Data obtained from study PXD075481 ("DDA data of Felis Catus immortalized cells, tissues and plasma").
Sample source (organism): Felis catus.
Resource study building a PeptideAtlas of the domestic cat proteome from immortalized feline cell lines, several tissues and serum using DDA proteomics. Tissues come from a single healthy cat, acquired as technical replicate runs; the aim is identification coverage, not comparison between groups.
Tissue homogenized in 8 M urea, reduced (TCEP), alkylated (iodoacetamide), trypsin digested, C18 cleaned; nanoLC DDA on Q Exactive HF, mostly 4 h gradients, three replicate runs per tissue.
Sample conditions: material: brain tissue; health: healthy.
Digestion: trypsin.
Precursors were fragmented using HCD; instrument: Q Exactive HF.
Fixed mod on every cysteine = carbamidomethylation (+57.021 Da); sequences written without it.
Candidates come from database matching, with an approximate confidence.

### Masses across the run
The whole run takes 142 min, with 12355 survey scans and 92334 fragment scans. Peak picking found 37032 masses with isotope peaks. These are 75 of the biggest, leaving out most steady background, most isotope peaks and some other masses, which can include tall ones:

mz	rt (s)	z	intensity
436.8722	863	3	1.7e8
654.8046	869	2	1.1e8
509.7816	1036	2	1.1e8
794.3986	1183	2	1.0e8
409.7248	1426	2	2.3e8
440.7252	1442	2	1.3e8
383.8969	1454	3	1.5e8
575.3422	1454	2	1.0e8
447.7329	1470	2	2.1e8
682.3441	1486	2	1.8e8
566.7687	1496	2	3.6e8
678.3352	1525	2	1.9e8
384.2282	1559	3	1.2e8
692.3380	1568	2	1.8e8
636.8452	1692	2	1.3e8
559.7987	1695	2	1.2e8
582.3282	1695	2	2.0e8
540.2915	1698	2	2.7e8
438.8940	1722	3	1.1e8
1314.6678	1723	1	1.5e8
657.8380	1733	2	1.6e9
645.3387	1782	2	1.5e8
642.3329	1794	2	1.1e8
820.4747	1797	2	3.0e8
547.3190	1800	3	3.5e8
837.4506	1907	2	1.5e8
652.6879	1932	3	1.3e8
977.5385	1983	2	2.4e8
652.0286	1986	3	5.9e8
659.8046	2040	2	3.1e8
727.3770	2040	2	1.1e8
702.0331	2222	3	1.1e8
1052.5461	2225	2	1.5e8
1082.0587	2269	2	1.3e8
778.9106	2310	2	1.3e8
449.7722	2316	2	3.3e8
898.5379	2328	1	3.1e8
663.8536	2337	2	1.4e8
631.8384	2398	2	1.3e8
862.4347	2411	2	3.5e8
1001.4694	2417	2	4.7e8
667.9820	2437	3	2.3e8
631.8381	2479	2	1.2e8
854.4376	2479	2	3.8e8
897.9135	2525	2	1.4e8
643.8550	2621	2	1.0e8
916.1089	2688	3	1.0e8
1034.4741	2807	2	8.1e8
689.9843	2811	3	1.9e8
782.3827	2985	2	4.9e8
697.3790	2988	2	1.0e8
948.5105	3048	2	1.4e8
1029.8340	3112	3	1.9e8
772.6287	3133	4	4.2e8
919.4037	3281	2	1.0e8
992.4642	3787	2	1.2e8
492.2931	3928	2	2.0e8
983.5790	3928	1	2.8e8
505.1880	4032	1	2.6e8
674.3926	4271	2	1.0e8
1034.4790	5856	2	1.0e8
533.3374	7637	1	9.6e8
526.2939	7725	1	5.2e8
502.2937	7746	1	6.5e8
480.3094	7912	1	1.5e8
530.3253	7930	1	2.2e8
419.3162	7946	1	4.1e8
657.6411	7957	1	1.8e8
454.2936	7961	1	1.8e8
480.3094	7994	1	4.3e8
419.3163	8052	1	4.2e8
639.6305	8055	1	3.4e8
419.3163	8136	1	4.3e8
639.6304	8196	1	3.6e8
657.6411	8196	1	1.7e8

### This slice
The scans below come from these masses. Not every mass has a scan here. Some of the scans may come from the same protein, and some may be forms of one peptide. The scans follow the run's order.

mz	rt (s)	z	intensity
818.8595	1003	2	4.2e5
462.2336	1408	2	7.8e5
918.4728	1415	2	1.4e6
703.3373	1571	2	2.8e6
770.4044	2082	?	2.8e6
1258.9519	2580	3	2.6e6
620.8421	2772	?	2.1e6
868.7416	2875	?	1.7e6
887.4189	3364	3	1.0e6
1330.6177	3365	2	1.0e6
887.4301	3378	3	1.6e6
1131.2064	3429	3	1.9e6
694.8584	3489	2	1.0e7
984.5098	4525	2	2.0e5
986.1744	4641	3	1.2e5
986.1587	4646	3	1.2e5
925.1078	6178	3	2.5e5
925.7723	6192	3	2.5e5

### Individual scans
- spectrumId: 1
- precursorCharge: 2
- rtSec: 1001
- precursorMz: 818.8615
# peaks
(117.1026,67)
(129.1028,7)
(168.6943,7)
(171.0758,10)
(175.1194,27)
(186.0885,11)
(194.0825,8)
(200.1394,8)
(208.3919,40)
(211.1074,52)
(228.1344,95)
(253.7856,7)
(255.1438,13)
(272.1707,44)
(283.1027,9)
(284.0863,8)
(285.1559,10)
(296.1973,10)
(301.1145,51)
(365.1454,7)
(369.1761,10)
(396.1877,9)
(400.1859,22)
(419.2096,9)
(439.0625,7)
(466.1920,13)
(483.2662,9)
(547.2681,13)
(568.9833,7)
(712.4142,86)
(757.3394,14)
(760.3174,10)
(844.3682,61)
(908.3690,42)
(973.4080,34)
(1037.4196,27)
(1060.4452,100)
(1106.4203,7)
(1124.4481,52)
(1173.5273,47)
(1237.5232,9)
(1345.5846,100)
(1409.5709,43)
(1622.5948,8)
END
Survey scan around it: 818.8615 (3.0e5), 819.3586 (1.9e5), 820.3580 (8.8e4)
Annotated peaks: 175.1194 -> y1 | 272.1707 -> y2 | 419.2096 -> y3 | 547.2681 -> y5 | 908.3690 -> y8 | 1037.4196 -> y9 | 1124.4481 -> y10 | 1237.5232 -> y11 | 1409.5709 -> y13 | 228.1344 -> b2 | 285.1559 -> b3 | 400.1859 -> b4 | 255.1438 -> y2-NH3 | 483.2662 -> y5-CH4SO | 757.3394 -> y7-CH4SO | 844.3682 -> y8-CH4SO | 1060.4452 -> y10-CH4SO | 1106.4203 -> y10-H2O | 1173.5273 -> y11-CH4SO | 1345.5846 -> y13-CH4SO | 760.3174 -> y14-H2O(2+) | 211.1074 -> b2-NH3 | 200.1394 -> a2 | 301.1145 -> internal QGD
Top candidate: VQGDLSESNCGAM[Oxidation]PR
Estimated probability: 0.99
Alternative assignments: n/a
From: Contactin associated protein 1 (CNTNAP1, A0ABI7X5W1)

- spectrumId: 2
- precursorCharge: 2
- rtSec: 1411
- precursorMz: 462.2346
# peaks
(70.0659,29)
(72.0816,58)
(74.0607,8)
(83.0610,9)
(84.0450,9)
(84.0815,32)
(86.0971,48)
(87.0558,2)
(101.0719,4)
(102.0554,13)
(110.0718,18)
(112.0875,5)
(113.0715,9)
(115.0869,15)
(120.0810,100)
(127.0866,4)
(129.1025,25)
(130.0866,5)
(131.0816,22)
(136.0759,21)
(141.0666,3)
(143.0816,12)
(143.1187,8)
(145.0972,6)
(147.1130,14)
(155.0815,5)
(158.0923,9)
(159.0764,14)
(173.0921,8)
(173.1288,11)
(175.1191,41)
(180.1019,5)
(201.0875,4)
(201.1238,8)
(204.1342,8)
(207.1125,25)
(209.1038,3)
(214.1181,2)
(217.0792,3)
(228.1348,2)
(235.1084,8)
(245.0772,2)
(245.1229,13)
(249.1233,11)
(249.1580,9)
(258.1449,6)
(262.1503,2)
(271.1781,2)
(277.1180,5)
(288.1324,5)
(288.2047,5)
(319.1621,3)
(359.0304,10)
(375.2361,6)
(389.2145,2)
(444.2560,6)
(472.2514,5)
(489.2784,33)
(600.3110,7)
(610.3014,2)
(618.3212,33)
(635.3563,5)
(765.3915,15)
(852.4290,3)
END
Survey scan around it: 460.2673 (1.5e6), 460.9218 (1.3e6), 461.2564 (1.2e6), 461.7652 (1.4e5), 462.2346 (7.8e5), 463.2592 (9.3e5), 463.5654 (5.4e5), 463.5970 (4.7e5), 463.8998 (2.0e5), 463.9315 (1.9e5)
Annotated peaks: 175.1191 -> y1 | 288.2047 -> y2 | 375.2361 -> y3 | 489.2784 -> y4 | 618.3212 -> y5 | 765.3915 -> y6 | 852.4290 -> y7 | 159.0764 -> b2 | 158.0923 -> y1-NH3 | 271.1781 -> y2-NH3 | 472.2514 -> y4-NH3 | 600.3110 -> y5-H2O | 141.0666 -> b2-H2O | 288.1324 -> b3-H2O | 131.0816 -> a2 | 173.1288 -> internal SL-CO | 201.1238 -> internal SL | 207.1125 -> internal SF-CO | 235.1084 -> internal SF | 249.1233 -> internal FE-CO | 277.1180 -> internal FE | 84.0450 -> immonium E-H2O | 86.0971 -> immonium L/I | 87.0558 -> immonium N | 102.0554 -> immonium E | 112.0875 -> immonium R-NH3 | 120.0810 -> immonium F
Top candidate: ASFENSLR
Estimated probability: 0.99
Alternative assignments: n/a
From: IF rod domain-containing protein (KRT18, A0ABI8AM73)

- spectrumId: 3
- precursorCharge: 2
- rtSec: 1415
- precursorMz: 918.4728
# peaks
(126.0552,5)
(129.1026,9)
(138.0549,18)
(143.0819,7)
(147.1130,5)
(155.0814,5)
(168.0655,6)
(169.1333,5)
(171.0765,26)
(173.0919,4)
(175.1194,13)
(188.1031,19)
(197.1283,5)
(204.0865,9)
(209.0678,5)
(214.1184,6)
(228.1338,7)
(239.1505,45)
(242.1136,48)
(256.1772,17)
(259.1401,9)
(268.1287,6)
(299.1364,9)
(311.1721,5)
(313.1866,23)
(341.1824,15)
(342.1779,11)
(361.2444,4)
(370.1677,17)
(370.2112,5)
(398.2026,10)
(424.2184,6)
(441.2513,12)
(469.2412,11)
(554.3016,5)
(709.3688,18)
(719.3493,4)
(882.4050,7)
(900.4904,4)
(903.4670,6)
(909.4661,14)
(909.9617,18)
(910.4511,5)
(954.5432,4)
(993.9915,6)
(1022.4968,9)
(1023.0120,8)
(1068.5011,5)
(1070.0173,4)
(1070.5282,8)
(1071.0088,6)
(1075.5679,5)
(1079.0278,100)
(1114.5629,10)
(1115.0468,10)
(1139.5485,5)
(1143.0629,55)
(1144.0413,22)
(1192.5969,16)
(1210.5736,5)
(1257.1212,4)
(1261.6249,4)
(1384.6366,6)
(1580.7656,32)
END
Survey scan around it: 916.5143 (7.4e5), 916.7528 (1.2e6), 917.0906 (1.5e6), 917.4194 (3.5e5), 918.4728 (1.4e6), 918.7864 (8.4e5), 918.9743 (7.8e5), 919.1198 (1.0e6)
Annotated peaks: 175.1194 -> y1 | 719.3493 -> y9 | 882.4050 -> y10 | 1068.5011 -> y12 | 1139.5485 -> y13 | 1210.5736 -> y14 | 1384.6366 -> y16 | 1580.7656 -> y18 | 256.1772 -> b2 | 954.5432 -> b10 | 239.1505 -> b2-NH3 | 909.4661 -> parent-H2O(2+) | 909.9617 -> parent-NH3(2+)
Top candidate: VRPVSSAASVYAGAGGSGSR
Estimated probability: 0.90
Alternative assignments: n/a
From: IF rod domain-containing protein (KRT18, A0ABI8AM73)

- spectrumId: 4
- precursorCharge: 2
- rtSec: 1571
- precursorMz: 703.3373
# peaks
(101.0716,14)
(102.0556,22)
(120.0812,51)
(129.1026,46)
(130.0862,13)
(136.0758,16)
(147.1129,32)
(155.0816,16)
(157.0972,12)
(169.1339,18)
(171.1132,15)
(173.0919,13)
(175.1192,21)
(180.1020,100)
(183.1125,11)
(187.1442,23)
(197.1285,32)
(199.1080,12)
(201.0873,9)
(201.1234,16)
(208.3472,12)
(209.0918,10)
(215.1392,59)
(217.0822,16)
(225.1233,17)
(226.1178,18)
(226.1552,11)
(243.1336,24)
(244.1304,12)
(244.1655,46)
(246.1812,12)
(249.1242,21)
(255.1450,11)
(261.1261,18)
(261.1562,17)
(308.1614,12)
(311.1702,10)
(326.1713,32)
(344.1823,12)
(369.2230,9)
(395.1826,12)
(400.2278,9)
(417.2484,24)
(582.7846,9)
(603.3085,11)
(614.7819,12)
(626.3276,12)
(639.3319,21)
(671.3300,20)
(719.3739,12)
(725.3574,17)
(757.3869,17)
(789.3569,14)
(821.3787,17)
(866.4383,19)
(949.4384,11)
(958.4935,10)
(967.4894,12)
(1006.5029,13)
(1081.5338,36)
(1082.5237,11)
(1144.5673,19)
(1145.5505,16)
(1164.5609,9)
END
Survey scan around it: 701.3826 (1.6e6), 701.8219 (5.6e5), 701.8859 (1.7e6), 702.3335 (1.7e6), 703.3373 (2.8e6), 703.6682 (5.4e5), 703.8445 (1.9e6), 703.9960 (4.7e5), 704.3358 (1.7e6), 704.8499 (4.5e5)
Annotated peaks: 147.1129 -> y1 | 261.1562 -> y2 | 417.2484 -> y4 | 603.3085 -> y6 | 821.3787 -> y8 | 949.4384 -> y9 | 243.1336 -> b2 | 344.1823 -> b3 | 1145.5505 -> b11 | 129.1026 -> y1-H2O | 130.0862 -> y1-NH3 | 244.1304 -> y2-NH3 | 757.3869 -> y8-CH4SO | 225.1233 -> b2-H2O | 326.1713 -> b3-H2O | 639.3319 -> b6-NH3 | 102.0556 -> a1 | 215.1392 -> a2 | 101.0716 -> immonium Q
Top candidate: ELTLQAM[Oxidation]ADGVNK
Estimated probability: 0.90
Alternative assignments: n/a
From: Neuroendocrine convertase 2 (PCSK2, A0ABI7VVY2)

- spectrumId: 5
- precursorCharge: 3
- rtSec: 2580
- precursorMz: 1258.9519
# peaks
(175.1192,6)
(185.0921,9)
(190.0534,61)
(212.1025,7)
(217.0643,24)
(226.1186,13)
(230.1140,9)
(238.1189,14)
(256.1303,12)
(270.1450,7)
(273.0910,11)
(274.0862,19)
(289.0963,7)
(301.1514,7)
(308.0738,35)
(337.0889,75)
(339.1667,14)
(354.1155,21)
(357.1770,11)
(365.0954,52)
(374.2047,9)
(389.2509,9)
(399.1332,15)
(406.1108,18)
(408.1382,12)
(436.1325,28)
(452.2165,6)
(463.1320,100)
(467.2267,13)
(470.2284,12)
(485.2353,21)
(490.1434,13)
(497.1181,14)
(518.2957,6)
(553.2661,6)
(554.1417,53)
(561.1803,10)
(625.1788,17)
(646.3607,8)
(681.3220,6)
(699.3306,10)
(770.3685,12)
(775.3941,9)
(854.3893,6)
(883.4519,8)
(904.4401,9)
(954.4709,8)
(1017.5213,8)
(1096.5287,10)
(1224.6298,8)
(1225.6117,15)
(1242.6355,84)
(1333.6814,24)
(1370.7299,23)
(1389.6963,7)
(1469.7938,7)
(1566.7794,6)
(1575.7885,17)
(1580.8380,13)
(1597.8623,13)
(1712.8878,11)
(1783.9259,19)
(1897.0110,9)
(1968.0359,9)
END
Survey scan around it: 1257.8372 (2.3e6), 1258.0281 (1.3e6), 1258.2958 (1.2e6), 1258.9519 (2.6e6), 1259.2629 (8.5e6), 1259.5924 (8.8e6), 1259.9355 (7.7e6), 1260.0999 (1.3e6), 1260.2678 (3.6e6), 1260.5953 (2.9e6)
Annotated peaks: 389.2509 -> y3 | 518.2957 -> y4 | 646.3607 -> y5 | 775.3941 -> y6 | 904.4401 -> y7 | 1017.5213 -> y8 | 1242.6355 -> y10 | 1370.7299 -> y11 | 1469.7938 -> y12 | 1597.8623 -> y13 | 1712.8878 -> y14 | 1783.9259 -> y15 | 1897.0110 -> y16 | 1968.0359 -> y17 | 1333.6814 -> y24(2+) | 1575.7885 -> y29(2+) | 190.0534 -> b1 | 337.0889 -> b2 | 497.1181 -> b3 | 554.1417 -> b4 | 625.1788 -> b5 | 1224.6298 -> y10-H2O | 1225.6117 -> y10-NH3 | 1580.8380 -> y13-NH3 | 883.4519 -> y15-H2O(2+) | 1566.7794 -> y29-H2O(2+) | 273.0910 -> b2-CH4SO | 490.1434 -> b4-CH4SO | 561.1803 -> b5-CH4SO | 185.0921 -> internal PS | 212.1025 -> internal TQ-H2O | 226.1186 -> internal QP | 230.1140 -> internal TQ | 238.1189 -> internal APS-H2O | 256.1303 -> internal APS | 270.1450 -> internal PAT | 289.0963 -> internal CGA | 301.1514 -> internal ATQ | 308.0738 -> internal M[Oxidation]C | 357.1770 -> internal PSAT | 365.0954 -> internal M[Oxidation]CG | 436.1325 -> internal M[Oxidation]CGA | 470.2284 -> internal PATAE | 485.2353 -> internal PSATQ
Top candidate: [Acetyl]-M[Oxidation]M[Oxidation]CGAPSATQPATAETQAIADQVKPQLEEQENKK
Estimated probability: 0.90
Alternative assignments: n/a
From: Cystatin domain-containing protein (CSTB, A0ABI7XP06)

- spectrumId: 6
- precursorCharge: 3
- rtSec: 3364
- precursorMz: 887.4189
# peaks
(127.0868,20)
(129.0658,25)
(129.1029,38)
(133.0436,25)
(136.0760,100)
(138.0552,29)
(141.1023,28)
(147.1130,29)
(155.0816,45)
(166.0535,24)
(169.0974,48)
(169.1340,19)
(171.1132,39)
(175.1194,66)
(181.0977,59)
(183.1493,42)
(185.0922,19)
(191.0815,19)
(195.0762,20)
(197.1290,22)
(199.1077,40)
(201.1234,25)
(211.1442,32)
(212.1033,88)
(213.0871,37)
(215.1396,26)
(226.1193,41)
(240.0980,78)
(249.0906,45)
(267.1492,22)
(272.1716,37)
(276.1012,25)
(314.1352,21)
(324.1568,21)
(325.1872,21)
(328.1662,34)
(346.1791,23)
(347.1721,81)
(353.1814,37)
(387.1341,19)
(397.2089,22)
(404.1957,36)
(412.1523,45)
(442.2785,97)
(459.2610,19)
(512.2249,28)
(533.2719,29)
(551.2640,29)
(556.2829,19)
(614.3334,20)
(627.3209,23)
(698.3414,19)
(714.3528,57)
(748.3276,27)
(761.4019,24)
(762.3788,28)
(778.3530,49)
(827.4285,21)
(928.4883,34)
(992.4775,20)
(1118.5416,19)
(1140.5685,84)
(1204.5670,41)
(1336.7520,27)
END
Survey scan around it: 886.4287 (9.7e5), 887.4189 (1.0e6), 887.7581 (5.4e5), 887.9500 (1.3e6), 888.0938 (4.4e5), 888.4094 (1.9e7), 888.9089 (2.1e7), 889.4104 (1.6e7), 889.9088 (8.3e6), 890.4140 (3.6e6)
Annotated peaks: 175.1194 -> y1 | 272.1716 -> y2 | 778.3530 -> y7 | 992.4775 -> y9 | 1204.5670 -> y11 | 240.0980 -> b2 | 353.1814 -> b3 | 698.3414 -> b6 | 556.2829 -> y5-CH4SO | 627.3209 -> y6-CH4SO | 714.3528 -> y7-CH4SO | 928.4883 -> y9-CH4SO | 1140.5685 -> y11-CH4SO | 533.2719 -> b5-H2O | 212.1033 -> a2 | 325.1872 -> a3 | 314.1352 -> internal PDT | 328.1662 -> internal PTF-H2O | 346.1791 -> internal PTF | 459.2610 -> internal LPTF
Top candidate: [Gln->pyro-Glu]-QQLPTFLQQM[Oxidation]QNPDTLSAM[Oxidation]SNPR
Estimated probability: 0.90
Alternative assignments: n/a
From: a variant or close relative of Ubiquitin-like domain-containing protein (UBQLN2, A0ABI7W3R3)

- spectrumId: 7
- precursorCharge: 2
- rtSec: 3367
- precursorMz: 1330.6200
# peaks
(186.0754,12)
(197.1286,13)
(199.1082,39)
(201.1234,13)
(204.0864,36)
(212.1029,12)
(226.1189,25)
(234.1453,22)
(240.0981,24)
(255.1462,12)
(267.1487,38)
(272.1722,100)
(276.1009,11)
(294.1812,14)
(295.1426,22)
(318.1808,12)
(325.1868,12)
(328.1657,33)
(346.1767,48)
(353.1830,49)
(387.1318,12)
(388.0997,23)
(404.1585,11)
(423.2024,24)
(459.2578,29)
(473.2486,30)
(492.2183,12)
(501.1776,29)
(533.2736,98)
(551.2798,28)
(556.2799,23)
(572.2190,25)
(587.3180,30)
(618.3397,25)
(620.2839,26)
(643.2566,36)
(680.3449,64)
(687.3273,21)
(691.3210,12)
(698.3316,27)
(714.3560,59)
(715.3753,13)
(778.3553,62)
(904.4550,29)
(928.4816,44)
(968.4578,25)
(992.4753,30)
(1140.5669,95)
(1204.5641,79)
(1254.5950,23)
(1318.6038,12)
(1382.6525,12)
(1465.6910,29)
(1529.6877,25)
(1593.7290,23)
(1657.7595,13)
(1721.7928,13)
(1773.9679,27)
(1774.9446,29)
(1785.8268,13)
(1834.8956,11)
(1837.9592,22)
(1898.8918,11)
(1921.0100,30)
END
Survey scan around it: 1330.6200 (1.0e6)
The same neutral mass as scan 6, in a different charge state and at about the same time. Shared peaks include scan 6's b2, b3, y2, y7, y9 and y11.
Annotated peaks: 272.1722 -> y2 | 473.2486 -> y4 | 620.2839 -> y5 | 691.3210 -> y6 | 778.3553 -> y7 | 992.4753 -> y9 | 1204.5641 -> y11 | 1318.6038 -> y12 | 240.0981 -> b2 | 353.1830 -> b3 | 551.2798 -> b5 | 255.1462 -> y2-NH3 | 714.3560 -> y7-CH4SO | 928.4816 -> y9-CH4SO | 1140.5669 -> y11-CH4SO | 1657.7595 -> y15-CH4SO | 1785.8268 -> y16-CH4SO | 533.2736 -> b5-H2O | 680.3449 -> b6-H2O | 212.1029 -> a2 | 325.1868 -> a3 | 328.1657 -> internal PTF-H2O | 346.1767 -> internal PTF | 404.1585 -> internal QQM[Oxidation] | 459.2578 -> internal LPTF | 587.3180 -> internal PTFLQ | 715.3753 -> internal PTFLQQ
Top candidate: [Gln->pyro-Glu]-QQLPTFLQQM[Oxidation]QNPDTLSAM[Oxidation]SNPR
Estimated probability: 0.99
Alternative assignments: n/a
From: a variant or close relative of Ubiquitin-like domain-containing protein (UBQLN2, A0ABI7W3R3)

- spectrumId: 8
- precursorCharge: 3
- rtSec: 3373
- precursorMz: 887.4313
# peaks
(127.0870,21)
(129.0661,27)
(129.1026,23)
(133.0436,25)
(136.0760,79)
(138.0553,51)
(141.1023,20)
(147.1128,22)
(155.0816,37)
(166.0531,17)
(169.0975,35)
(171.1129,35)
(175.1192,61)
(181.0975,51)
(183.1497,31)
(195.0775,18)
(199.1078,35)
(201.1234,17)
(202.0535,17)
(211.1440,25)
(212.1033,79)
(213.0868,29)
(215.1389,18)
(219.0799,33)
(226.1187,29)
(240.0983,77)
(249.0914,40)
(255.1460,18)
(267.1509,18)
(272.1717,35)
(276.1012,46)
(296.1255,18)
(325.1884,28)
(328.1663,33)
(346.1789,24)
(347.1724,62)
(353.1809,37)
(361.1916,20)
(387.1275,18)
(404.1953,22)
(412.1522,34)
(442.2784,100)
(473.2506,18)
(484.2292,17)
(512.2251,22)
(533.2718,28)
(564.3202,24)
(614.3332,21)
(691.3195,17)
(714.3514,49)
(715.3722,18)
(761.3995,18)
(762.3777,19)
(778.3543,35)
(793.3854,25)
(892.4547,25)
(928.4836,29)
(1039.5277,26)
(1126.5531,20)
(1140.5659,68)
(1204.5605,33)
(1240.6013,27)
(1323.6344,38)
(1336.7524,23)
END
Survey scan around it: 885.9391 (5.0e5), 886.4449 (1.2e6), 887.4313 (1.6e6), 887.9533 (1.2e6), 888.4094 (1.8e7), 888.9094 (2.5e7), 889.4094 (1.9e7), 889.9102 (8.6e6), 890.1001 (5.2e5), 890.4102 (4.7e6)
The same precursor as scan 6 and at about the same time. Shared peaks include scan 6's b2, b3, y1, y2, y7 and y11.
Annotated peaks: 175.1192 -> y1 | 272.1717 -> y2 | 473.2506 -> y4 | 691.3195 -> y6 | 778.3543 -> y7 | 1204.5605 -> y11 | 240.0983 -> b2 | 353.1809 -> b3 | 255.1460 -> y2-NH3 | 714.3514 -> y7-CH4SO | 928.4836 -> y9-CH4SO | 1140.5659 -> y11-CH4SO | 533.2718 -> b5-H2O | 212.1033 -> a2 | 325.1884 -> a3 | 328.1663 -> internal PTF-H2O | 346.1789 -> internal PTF
Top candidate: [Gln->pyro-Glu]-QQLPTFLQQM[Oxidation]QNPDTLSAM[Oxidation]SNPR
Estimated probability: 0.90
Alternative assignments: n/a
From: a variant or close relative of Ubiquitin-like domain-containing protein (UBQLN2, A0ABI7W3R3)

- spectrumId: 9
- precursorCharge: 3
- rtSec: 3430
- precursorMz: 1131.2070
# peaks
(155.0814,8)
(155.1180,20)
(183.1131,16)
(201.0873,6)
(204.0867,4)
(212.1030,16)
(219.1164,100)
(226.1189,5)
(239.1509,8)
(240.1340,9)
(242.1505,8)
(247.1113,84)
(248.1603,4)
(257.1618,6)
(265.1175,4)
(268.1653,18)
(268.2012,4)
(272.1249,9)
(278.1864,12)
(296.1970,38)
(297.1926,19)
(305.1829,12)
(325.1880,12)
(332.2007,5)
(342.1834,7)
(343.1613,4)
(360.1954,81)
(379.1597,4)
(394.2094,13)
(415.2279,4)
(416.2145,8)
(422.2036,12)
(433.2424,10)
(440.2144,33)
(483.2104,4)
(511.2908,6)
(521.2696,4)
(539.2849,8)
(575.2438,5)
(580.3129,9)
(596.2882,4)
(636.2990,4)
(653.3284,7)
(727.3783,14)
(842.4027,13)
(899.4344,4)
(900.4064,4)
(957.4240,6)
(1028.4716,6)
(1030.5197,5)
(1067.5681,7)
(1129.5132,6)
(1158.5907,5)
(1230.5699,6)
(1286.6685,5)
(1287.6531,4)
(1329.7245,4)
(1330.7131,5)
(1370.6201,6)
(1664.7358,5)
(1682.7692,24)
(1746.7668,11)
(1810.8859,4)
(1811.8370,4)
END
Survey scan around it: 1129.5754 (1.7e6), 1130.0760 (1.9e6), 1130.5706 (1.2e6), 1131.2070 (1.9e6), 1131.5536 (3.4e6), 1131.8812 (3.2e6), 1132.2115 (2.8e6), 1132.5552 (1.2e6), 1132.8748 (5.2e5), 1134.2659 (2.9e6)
Annotated peaks: 248.1603 -> y2 | 305.1829 -> y3 | 433.2424 -> y4 | 580.3129 -> y5 | 727.3783 -> y6 | 842.4027 -> y7 | 957.4240 -> y8 | 1028.4716 -> y9 | 1129.5132 -> y10 | 1230.5699 -> y11 | 1746.7668 -> y16 | 247.1113 -> b2 | 360.1954 -> b3 | 415.2279 -> y4-H2O | 416.2145 -> y4-NH3 | 1370.6201 -> y13-CH4SO | 1682.7692 -> y16-CH4SO | 183.1131 -> b2-CH4SO | 296.1970 -> b3-CH4SO | 342.1834 -> b3-H2O | 219.1164 -> a2 | 332.2007 -> a3 | 155.0814 -> internal PG | 212.1030 -> internal PGG | 242.1505 -> internal LQ | 257.1618 -> internal QK | 265.1175 -> internal TY | 268.1653 -> internal IPG | 325.1880 -> internal IPGG | 343.1613 -> internal GGID | 379.1597 -> internal NTY | 440.2144 -> internal PGGID | 539.2849 -> internal PGGIDV
Top candidate: M[Oxidation]VIPGGIDVNTYLQKPSQGM[Oxidation]TTADDFFQGTK
Estimated probability: 0.90
Alternative assignments: n/a
From: Amidohydrolase-related domain-containing protein (CRMP1, A0ABI7Y6J8)

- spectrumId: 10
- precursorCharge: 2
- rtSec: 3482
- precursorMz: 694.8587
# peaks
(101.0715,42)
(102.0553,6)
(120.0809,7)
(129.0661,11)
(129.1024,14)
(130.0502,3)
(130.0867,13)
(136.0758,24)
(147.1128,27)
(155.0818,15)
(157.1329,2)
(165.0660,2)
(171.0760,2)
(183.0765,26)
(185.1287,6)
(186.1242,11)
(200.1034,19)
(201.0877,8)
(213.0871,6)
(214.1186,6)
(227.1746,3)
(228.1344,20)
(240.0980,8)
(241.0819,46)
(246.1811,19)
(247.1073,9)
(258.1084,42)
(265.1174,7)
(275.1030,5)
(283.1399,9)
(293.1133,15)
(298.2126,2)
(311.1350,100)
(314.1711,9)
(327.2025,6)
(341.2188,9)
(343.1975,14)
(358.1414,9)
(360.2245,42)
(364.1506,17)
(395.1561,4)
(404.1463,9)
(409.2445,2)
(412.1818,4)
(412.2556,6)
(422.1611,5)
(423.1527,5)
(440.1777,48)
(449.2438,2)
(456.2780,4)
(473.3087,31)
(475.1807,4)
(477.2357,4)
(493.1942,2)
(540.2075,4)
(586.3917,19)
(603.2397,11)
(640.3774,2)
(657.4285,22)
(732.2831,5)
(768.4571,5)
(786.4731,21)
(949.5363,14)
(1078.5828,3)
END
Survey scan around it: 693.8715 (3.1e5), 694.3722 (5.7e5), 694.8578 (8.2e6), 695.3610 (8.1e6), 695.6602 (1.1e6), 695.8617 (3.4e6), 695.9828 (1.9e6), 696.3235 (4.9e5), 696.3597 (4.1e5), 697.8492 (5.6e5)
Annotated peaks: 147.1128 -> y1 | 246.1811 -> y2 | 360.2245 -> y3 | 473.3087 -> y4 | 586.3917 -> y5 | 657.4285 -> y6 | 786.4731 -> y7 | 949.5363 -> y8 | 1078.5828 -> y9 | 183.0765 -> b2 | 311.1350 -> b3 | 440.1777 -> b4 | 603.2397 -> b5 | 732.2831 -> b6 | 129.1024 -> y1-H2O | 130.0867 -> y1-NH3 | 343.1975 -> y3-NH3 | 456.2780 -> y4-NH3 | 768.4571 -> y7-H2O | 165.0660 -> b2-H2O | 423.1527 -> b4-NH3 | 155.0818 -> a2 | 283.1399 -> a3 | 412.1818 -> a4 | 157.1329 -> internal AL-CO | 185.1287 -> internal AL | 186.1242 -> internal NV-CO | 200.1034 -> internal AQ | 201.0877 -> internal EA | 214.1186 -> internal NV | 227.1746 -> internal LL | 228.1344 -> internal LN | 240.0980 -> internal QE-H2O | 258.1084 -> internal QE | 265.1174 -> internal EY-CO | 275.1030 -> internal EY-H2O | 293.1133 -> internal EY | 298.2126 -> internal ALL | 314.1711 -> internal EAL | 327.2025 -> internal LNV | 341.2188 -> internal LLN | 364.1506 -> internal YEA | 412.2556 -> internal ALLN | 477.2357 -> internal YEAL | 493.1942 -> internal EYEA | 101.0715 -> immonium Q | 102.0553 -> immonium E | 136.0758 -> immonium Y
Top candidate: [Gln->pyro-Glu]-QAQEYEALLNVK
Estimated probability: 0.99
Alternative assignments: n/a
From: IF rod domain-containing protein (KRT18, A0ABI8AM73)

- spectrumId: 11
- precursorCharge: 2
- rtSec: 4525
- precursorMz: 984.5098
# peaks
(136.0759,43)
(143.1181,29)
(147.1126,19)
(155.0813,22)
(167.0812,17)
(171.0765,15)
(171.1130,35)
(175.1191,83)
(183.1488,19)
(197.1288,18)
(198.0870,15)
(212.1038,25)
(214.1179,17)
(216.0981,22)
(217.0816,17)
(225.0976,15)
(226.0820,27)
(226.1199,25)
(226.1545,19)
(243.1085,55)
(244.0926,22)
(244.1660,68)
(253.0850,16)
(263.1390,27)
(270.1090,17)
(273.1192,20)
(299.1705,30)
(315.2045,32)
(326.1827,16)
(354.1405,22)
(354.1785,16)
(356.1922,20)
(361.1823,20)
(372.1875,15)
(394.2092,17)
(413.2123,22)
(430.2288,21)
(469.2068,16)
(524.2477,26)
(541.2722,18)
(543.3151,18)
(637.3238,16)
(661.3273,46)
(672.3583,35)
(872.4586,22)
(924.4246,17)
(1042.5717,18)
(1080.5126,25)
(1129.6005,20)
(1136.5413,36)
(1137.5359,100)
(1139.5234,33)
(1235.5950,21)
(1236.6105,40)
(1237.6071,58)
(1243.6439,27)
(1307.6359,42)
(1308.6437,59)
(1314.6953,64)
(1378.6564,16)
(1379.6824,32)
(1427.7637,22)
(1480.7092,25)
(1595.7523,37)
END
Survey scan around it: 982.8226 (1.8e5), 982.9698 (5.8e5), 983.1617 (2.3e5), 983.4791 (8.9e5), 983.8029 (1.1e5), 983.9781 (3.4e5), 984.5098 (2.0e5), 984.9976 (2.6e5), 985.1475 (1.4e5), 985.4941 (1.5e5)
Annotated peaks: 147.1126 -> y1 | 244.1660 -> y2 | 315.2045 -> y3 | 430.2288 -> y4 | 543.3151 -> y5 | 672.3583 -> y6 | 872.4586 -> y8 | 1042.5717 -> y10 | 1129.6005 -> y11 | 1243.6439 -> y12 | 1314.6953 -> y13 | 1427.7637 -> y14 | 171.1130 -> b2 | 299.1705 -> b3 | 413.2123 -> b4 | 541.2722 -> b5 | 226.1545 -> y2-H2O | 524.2477 -> b5-NH3 | 637.3238 -> b6-NH3 | 143.1181 -> a2 | 356.1922 -> internal LQN
Top candidate: GLQNQIANSGLTVELDAPK
Estimated probability: 0.99
Alternative assignments: n/a
From: IF rod domain-containing protein (KRT18, A0ABI8AM73)
Likely also present: GTGGVDTAAVGGVFDVSNADR [z=2] - 175.1191 -> y1 | 216.0981 -> b3 | 273.1192 -> b4 | 361.1823 -> y3 | 372.1875 -> b5 | 661.3273 -> y6 | 1235.5950 -> y12

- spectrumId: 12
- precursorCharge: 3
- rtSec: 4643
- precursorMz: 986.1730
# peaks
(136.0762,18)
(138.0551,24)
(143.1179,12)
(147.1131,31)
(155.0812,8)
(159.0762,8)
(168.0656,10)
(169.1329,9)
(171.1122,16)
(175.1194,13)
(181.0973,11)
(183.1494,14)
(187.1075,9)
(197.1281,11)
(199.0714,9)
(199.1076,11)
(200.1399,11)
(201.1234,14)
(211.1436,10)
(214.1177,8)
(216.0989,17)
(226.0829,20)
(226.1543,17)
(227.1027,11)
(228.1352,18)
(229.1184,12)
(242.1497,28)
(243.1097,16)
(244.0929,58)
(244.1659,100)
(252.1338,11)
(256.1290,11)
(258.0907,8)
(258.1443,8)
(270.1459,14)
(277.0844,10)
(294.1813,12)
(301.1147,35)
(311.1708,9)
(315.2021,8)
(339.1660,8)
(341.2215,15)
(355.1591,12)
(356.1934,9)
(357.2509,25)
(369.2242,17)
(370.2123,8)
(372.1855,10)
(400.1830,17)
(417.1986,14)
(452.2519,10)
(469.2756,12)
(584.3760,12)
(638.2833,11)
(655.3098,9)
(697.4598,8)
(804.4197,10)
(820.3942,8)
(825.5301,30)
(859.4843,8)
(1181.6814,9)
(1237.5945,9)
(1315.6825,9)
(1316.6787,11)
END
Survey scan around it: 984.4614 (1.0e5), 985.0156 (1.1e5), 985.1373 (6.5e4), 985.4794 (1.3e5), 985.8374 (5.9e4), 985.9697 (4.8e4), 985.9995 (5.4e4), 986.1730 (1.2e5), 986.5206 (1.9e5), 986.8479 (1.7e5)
Annotated peaks: 147.1131 -> y1 | 244.1659 -> y2 | 357.2509 -> y3 | 584.3760 -> y5 | 697.4598 -> y6 | 1181.6814 -> y11 | 244.0929 -> b2 | 301.1147 -> b3 | 400.1830 -> b4 | 226.1543 -> y2-H2O | 226.0829 -> b2-H2O | 655.3098 -> b7-H2O | 216.0989 -> a2 | 372.1855 -> a4 | 242.1497 -> internal LGA | 341.2215 -> internal IQV | 356.1934 -> internal NIGA
Top candidate: NEGVSSVLLGASSADQLM[Oxidation]ENIGAIQVLPK
Estimated probability: 0.90
Alternative assignments: n/a
From: Voltage-gated potassium channel subunit beta-1 (KCNAB2, A0ABI8AB92)

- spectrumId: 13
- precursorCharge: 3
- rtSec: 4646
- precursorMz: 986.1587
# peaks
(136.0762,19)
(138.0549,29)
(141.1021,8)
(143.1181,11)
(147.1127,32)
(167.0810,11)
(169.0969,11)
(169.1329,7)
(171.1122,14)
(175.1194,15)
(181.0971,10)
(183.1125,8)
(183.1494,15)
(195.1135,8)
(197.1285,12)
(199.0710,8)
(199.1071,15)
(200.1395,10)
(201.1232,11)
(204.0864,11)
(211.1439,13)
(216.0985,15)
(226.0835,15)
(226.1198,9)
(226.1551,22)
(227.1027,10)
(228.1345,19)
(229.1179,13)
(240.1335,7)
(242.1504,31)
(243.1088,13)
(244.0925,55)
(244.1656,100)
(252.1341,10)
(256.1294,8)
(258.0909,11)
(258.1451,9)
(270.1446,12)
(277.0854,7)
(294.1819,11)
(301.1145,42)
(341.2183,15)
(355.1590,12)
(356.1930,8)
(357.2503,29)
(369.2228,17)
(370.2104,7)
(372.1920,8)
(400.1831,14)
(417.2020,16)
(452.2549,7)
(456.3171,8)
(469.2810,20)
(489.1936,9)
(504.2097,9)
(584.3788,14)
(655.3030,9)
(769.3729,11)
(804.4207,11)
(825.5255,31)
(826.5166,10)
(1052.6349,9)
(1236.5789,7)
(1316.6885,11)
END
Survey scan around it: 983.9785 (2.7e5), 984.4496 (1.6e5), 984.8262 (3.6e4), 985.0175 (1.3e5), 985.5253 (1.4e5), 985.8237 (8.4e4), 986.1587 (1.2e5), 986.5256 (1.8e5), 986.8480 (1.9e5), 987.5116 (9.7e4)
Same precursor as scan 12 and at about the same time. Shared peaks include that scan's b2, b3, b4, y1, y2, y3 and y5.
Annotated peaks: 147.1127 -> y1 | 244.1656 -> y2 | 357.2503 -> y3 | 456.3171 -> y4 | 584.3788 -> y5 | 825.5255 -> y8 | 244.0925 -> b2 | 301.1145 -> b3 | 400.1831 -> b4 | 226.1551 -> y2-H2O | 226.0835 -> b2-H2O | 655.3030 -> b7-H2O | 769.3729 -> b8-NH3 | 216.0985 -> a2 | 242.1504 -> internal LGA | 341.2183 -> internal IQV | 356.1930 -> internal NIGA | 370.2104 -> internal GAIQ | 504.2097 -> internal DQLM[Oxidation]
Top candidate: NEGVSSVLLGASSADQLM[Oxidation]ENIGAIQVLPK
Estimated probability: 0.90
Alternative assignments: n/a
From: Voltage-gated potassium channel subunit beta-1 (KCNAB2, A0ABI8AB92)

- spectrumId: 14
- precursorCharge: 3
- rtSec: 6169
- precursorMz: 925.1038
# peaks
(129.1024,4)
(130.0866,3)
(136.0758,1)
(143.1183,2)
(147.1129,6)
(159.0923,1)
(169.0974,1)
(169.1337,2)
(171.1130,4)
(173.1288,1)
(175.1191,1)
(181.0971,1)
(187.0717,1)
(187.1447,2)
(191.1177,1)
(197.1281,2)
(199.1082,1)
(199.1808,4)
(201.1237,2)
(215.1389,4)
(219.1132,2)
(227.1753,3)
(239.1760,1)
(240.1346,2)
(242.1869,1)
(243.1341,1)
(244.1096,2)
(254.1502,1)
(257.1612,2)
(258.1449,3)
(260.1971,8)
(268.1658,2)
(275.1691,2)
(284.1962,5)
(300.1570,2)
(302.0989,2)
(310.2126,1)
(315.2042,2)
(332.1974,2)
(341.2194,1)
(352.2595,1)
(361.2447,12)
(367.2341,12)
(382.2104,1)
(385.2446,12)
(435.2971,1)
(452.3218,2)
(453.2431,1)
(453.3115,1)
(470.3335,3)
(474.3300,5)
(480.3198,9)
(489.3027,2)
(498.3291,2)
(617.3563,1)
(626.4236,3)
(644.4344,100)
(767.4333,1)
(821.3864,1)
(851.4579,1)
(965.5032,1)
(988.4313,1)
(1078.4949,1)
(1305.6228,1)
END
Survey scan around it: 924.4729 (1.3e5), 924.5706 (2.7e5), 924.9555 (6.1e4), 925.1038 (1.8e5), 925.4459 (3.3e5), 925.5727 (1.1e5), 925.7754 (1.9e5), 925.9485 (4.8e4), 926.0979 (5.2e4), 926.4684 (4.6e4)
Annotated peaks: 147.1129 -> y1 | 275.1691 -> y2 | 489.3027 -> y4 | 617.3563 -> y5 | 851.4579 -> y7 | 965.5032 -> y8 | 227.1753 -> b2 | 129.1024 -> y1-H2O | 130.0866 -> y1-NH3 | 257.1612 -> y2-H2O | 258.1449 -> y2-NH3 | 988.4313 -> b9-H2O | 199.1808 -> a2
Top candidate: LLEDGEDFSLSDALDTSNSFQTIQK
Estimated probability: 0.90
Alternative assignments: n/a
From: IF rod domain-containing protein (KRT18, A0ABI8AM73)

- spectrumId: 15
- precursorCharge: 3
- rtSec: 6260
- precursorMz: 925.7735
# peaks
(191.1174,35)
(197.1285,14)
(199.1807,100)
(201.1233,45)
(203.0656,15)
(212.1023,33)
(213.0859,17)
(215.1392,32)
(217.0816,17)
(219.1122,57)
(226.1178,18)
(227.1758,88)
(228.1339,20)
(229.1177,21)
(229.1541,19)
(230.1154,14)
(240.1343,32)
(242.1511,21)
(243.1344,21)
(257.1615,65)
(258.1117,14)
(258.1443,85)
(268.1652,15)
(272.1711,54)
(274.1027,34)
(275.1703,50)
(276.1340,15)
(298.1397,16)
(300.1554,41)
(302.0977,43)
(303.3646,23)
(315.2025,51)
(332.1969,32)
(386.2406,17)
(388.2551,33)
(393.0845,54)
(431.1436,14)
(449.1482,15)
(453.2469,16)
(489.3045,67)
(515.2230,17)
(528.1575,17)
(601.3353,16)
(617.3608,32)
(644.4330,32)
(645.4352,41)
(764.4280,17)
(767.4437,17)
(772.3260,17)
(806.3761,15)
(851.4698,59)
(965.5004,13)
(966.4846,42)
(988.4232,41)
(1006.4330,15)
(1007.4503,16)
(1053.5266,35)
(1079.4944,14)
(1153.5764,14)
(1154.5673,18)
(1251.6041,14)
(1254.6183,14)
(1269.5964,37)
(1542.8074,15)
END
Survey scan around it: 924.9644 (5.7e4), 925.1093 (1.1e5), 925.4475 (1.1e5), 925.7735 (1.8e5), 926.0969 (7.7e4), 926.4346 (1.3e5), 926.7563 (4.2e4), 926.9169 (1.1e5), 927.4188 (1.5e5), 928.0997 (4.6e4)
Annotated peaks: 275.1703 -> y2 | 388.2551 -> y3 | 489.3045 -> y4 | 617.3608 -> y5 | 764.4280 -> y6 | 851.4698 -> y7 | 966.4846 -> y8 | 1053.5266 -> y9 | 1154.5673 -> y10 | 1269.5964 -> y11 | 227.1758 -> b2 | 772.3260 -> b7 | 1006.4330 -> b9 | 257.1615 -> y2-H2O | 258.1443 -> y2-NH3 | 1251.6041 -> y11-H2O | 988.4232 -> b9-H2O | 199.1807 -> a2 | 274.1027 -> internal SDA | 300.1554 -> internal DAL | 302.0977 -> internal EDG | 431.1436 -> internal EDGE
Top candidate: LLEDGEDFSLSDALDTSN[Deamidated]SFQTIQK with an M+1 precursor
Estimated probability: 0.90
Alternative assignments: n/a
From: IF rod domain-containing protein (KRT18, A0ABI8AM73)

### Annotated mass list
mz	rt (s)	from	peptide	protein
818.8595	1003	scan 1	VQGDLSESNCGAM[Oxidation]PR	CNTNAP1
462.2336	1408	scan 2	ASFENSLR	KRT18
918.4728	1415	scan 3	VRPVSSAASVYAGAGGSGSR	KRT18
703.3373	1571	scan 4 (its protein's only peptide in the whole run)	ELTLQAM[Oxidation]ADGVNK	PCSK2 (rests on one peptide)
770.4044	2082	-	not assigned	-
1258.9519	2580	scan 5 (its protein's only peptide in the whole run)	[Acetyl]-M[Oxidation]M[Oxidation]CGAPSATQPATAETQAIADQVKPQLEEQENKK	CSTB (rests on one peptide)
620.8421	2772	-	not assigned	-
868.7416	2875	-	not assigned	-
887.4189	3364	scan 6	[Gln->pyro-Glu]-QQLPTFLQQM[Oxidation]QNPDTLSAM[Oxidation]SNPR	a variant or close relative of UBQLN2
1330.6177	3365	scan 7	[Gln->pyro-Glu]-QQLPTFLQQM[Oxidation]QNPDTLSAM[Oxidation]SNPR	a variant or close relative of UBQLN2
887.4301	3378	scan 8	[Gln->pyro-Glu]-QQLPTFLQQM[Oxidation]QNPDTLSAM[Oxidation]SNPR	a variant or close relative of UBQLN2
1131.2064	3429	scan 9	M[Oxidation]VIPGGIDVNTYLQKPSQGM[Oxidation]TTADDFFQGTK	CRMP1
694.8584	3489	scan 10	[Gln->pyro-Glu]-QAQEYEALLNVK	KRT18
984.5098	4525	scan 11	GLQNQIANSGLTVELDAPK	KRT18
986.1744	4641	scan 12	NEGVSSVLLGASSADQLM[Oxidation]ENIGAIQVLPK	KCNAB2
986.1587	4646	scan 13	NEGVSSVLLGASSADQLM[Oxidation]ENIGAIQVLPK	KCNAB2
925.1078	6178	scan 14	LLEDGEDFSLSDALDTSNSFQTIQK	KRT18
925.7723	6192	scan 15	LLEDGEDFSLSDALDTSN[Deamidated]SFQTIQK with an M+1 precursor	KRT18

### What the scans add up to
- Scans 2, 3, 10, 11, 14 and 15: 5 peptides of IF rod domain-containing protein (KRT18, A0ABI8AM73). These scans cover residues 26-45, 223-241, 318-325, 359-370 and 383-407 of its 430 residues.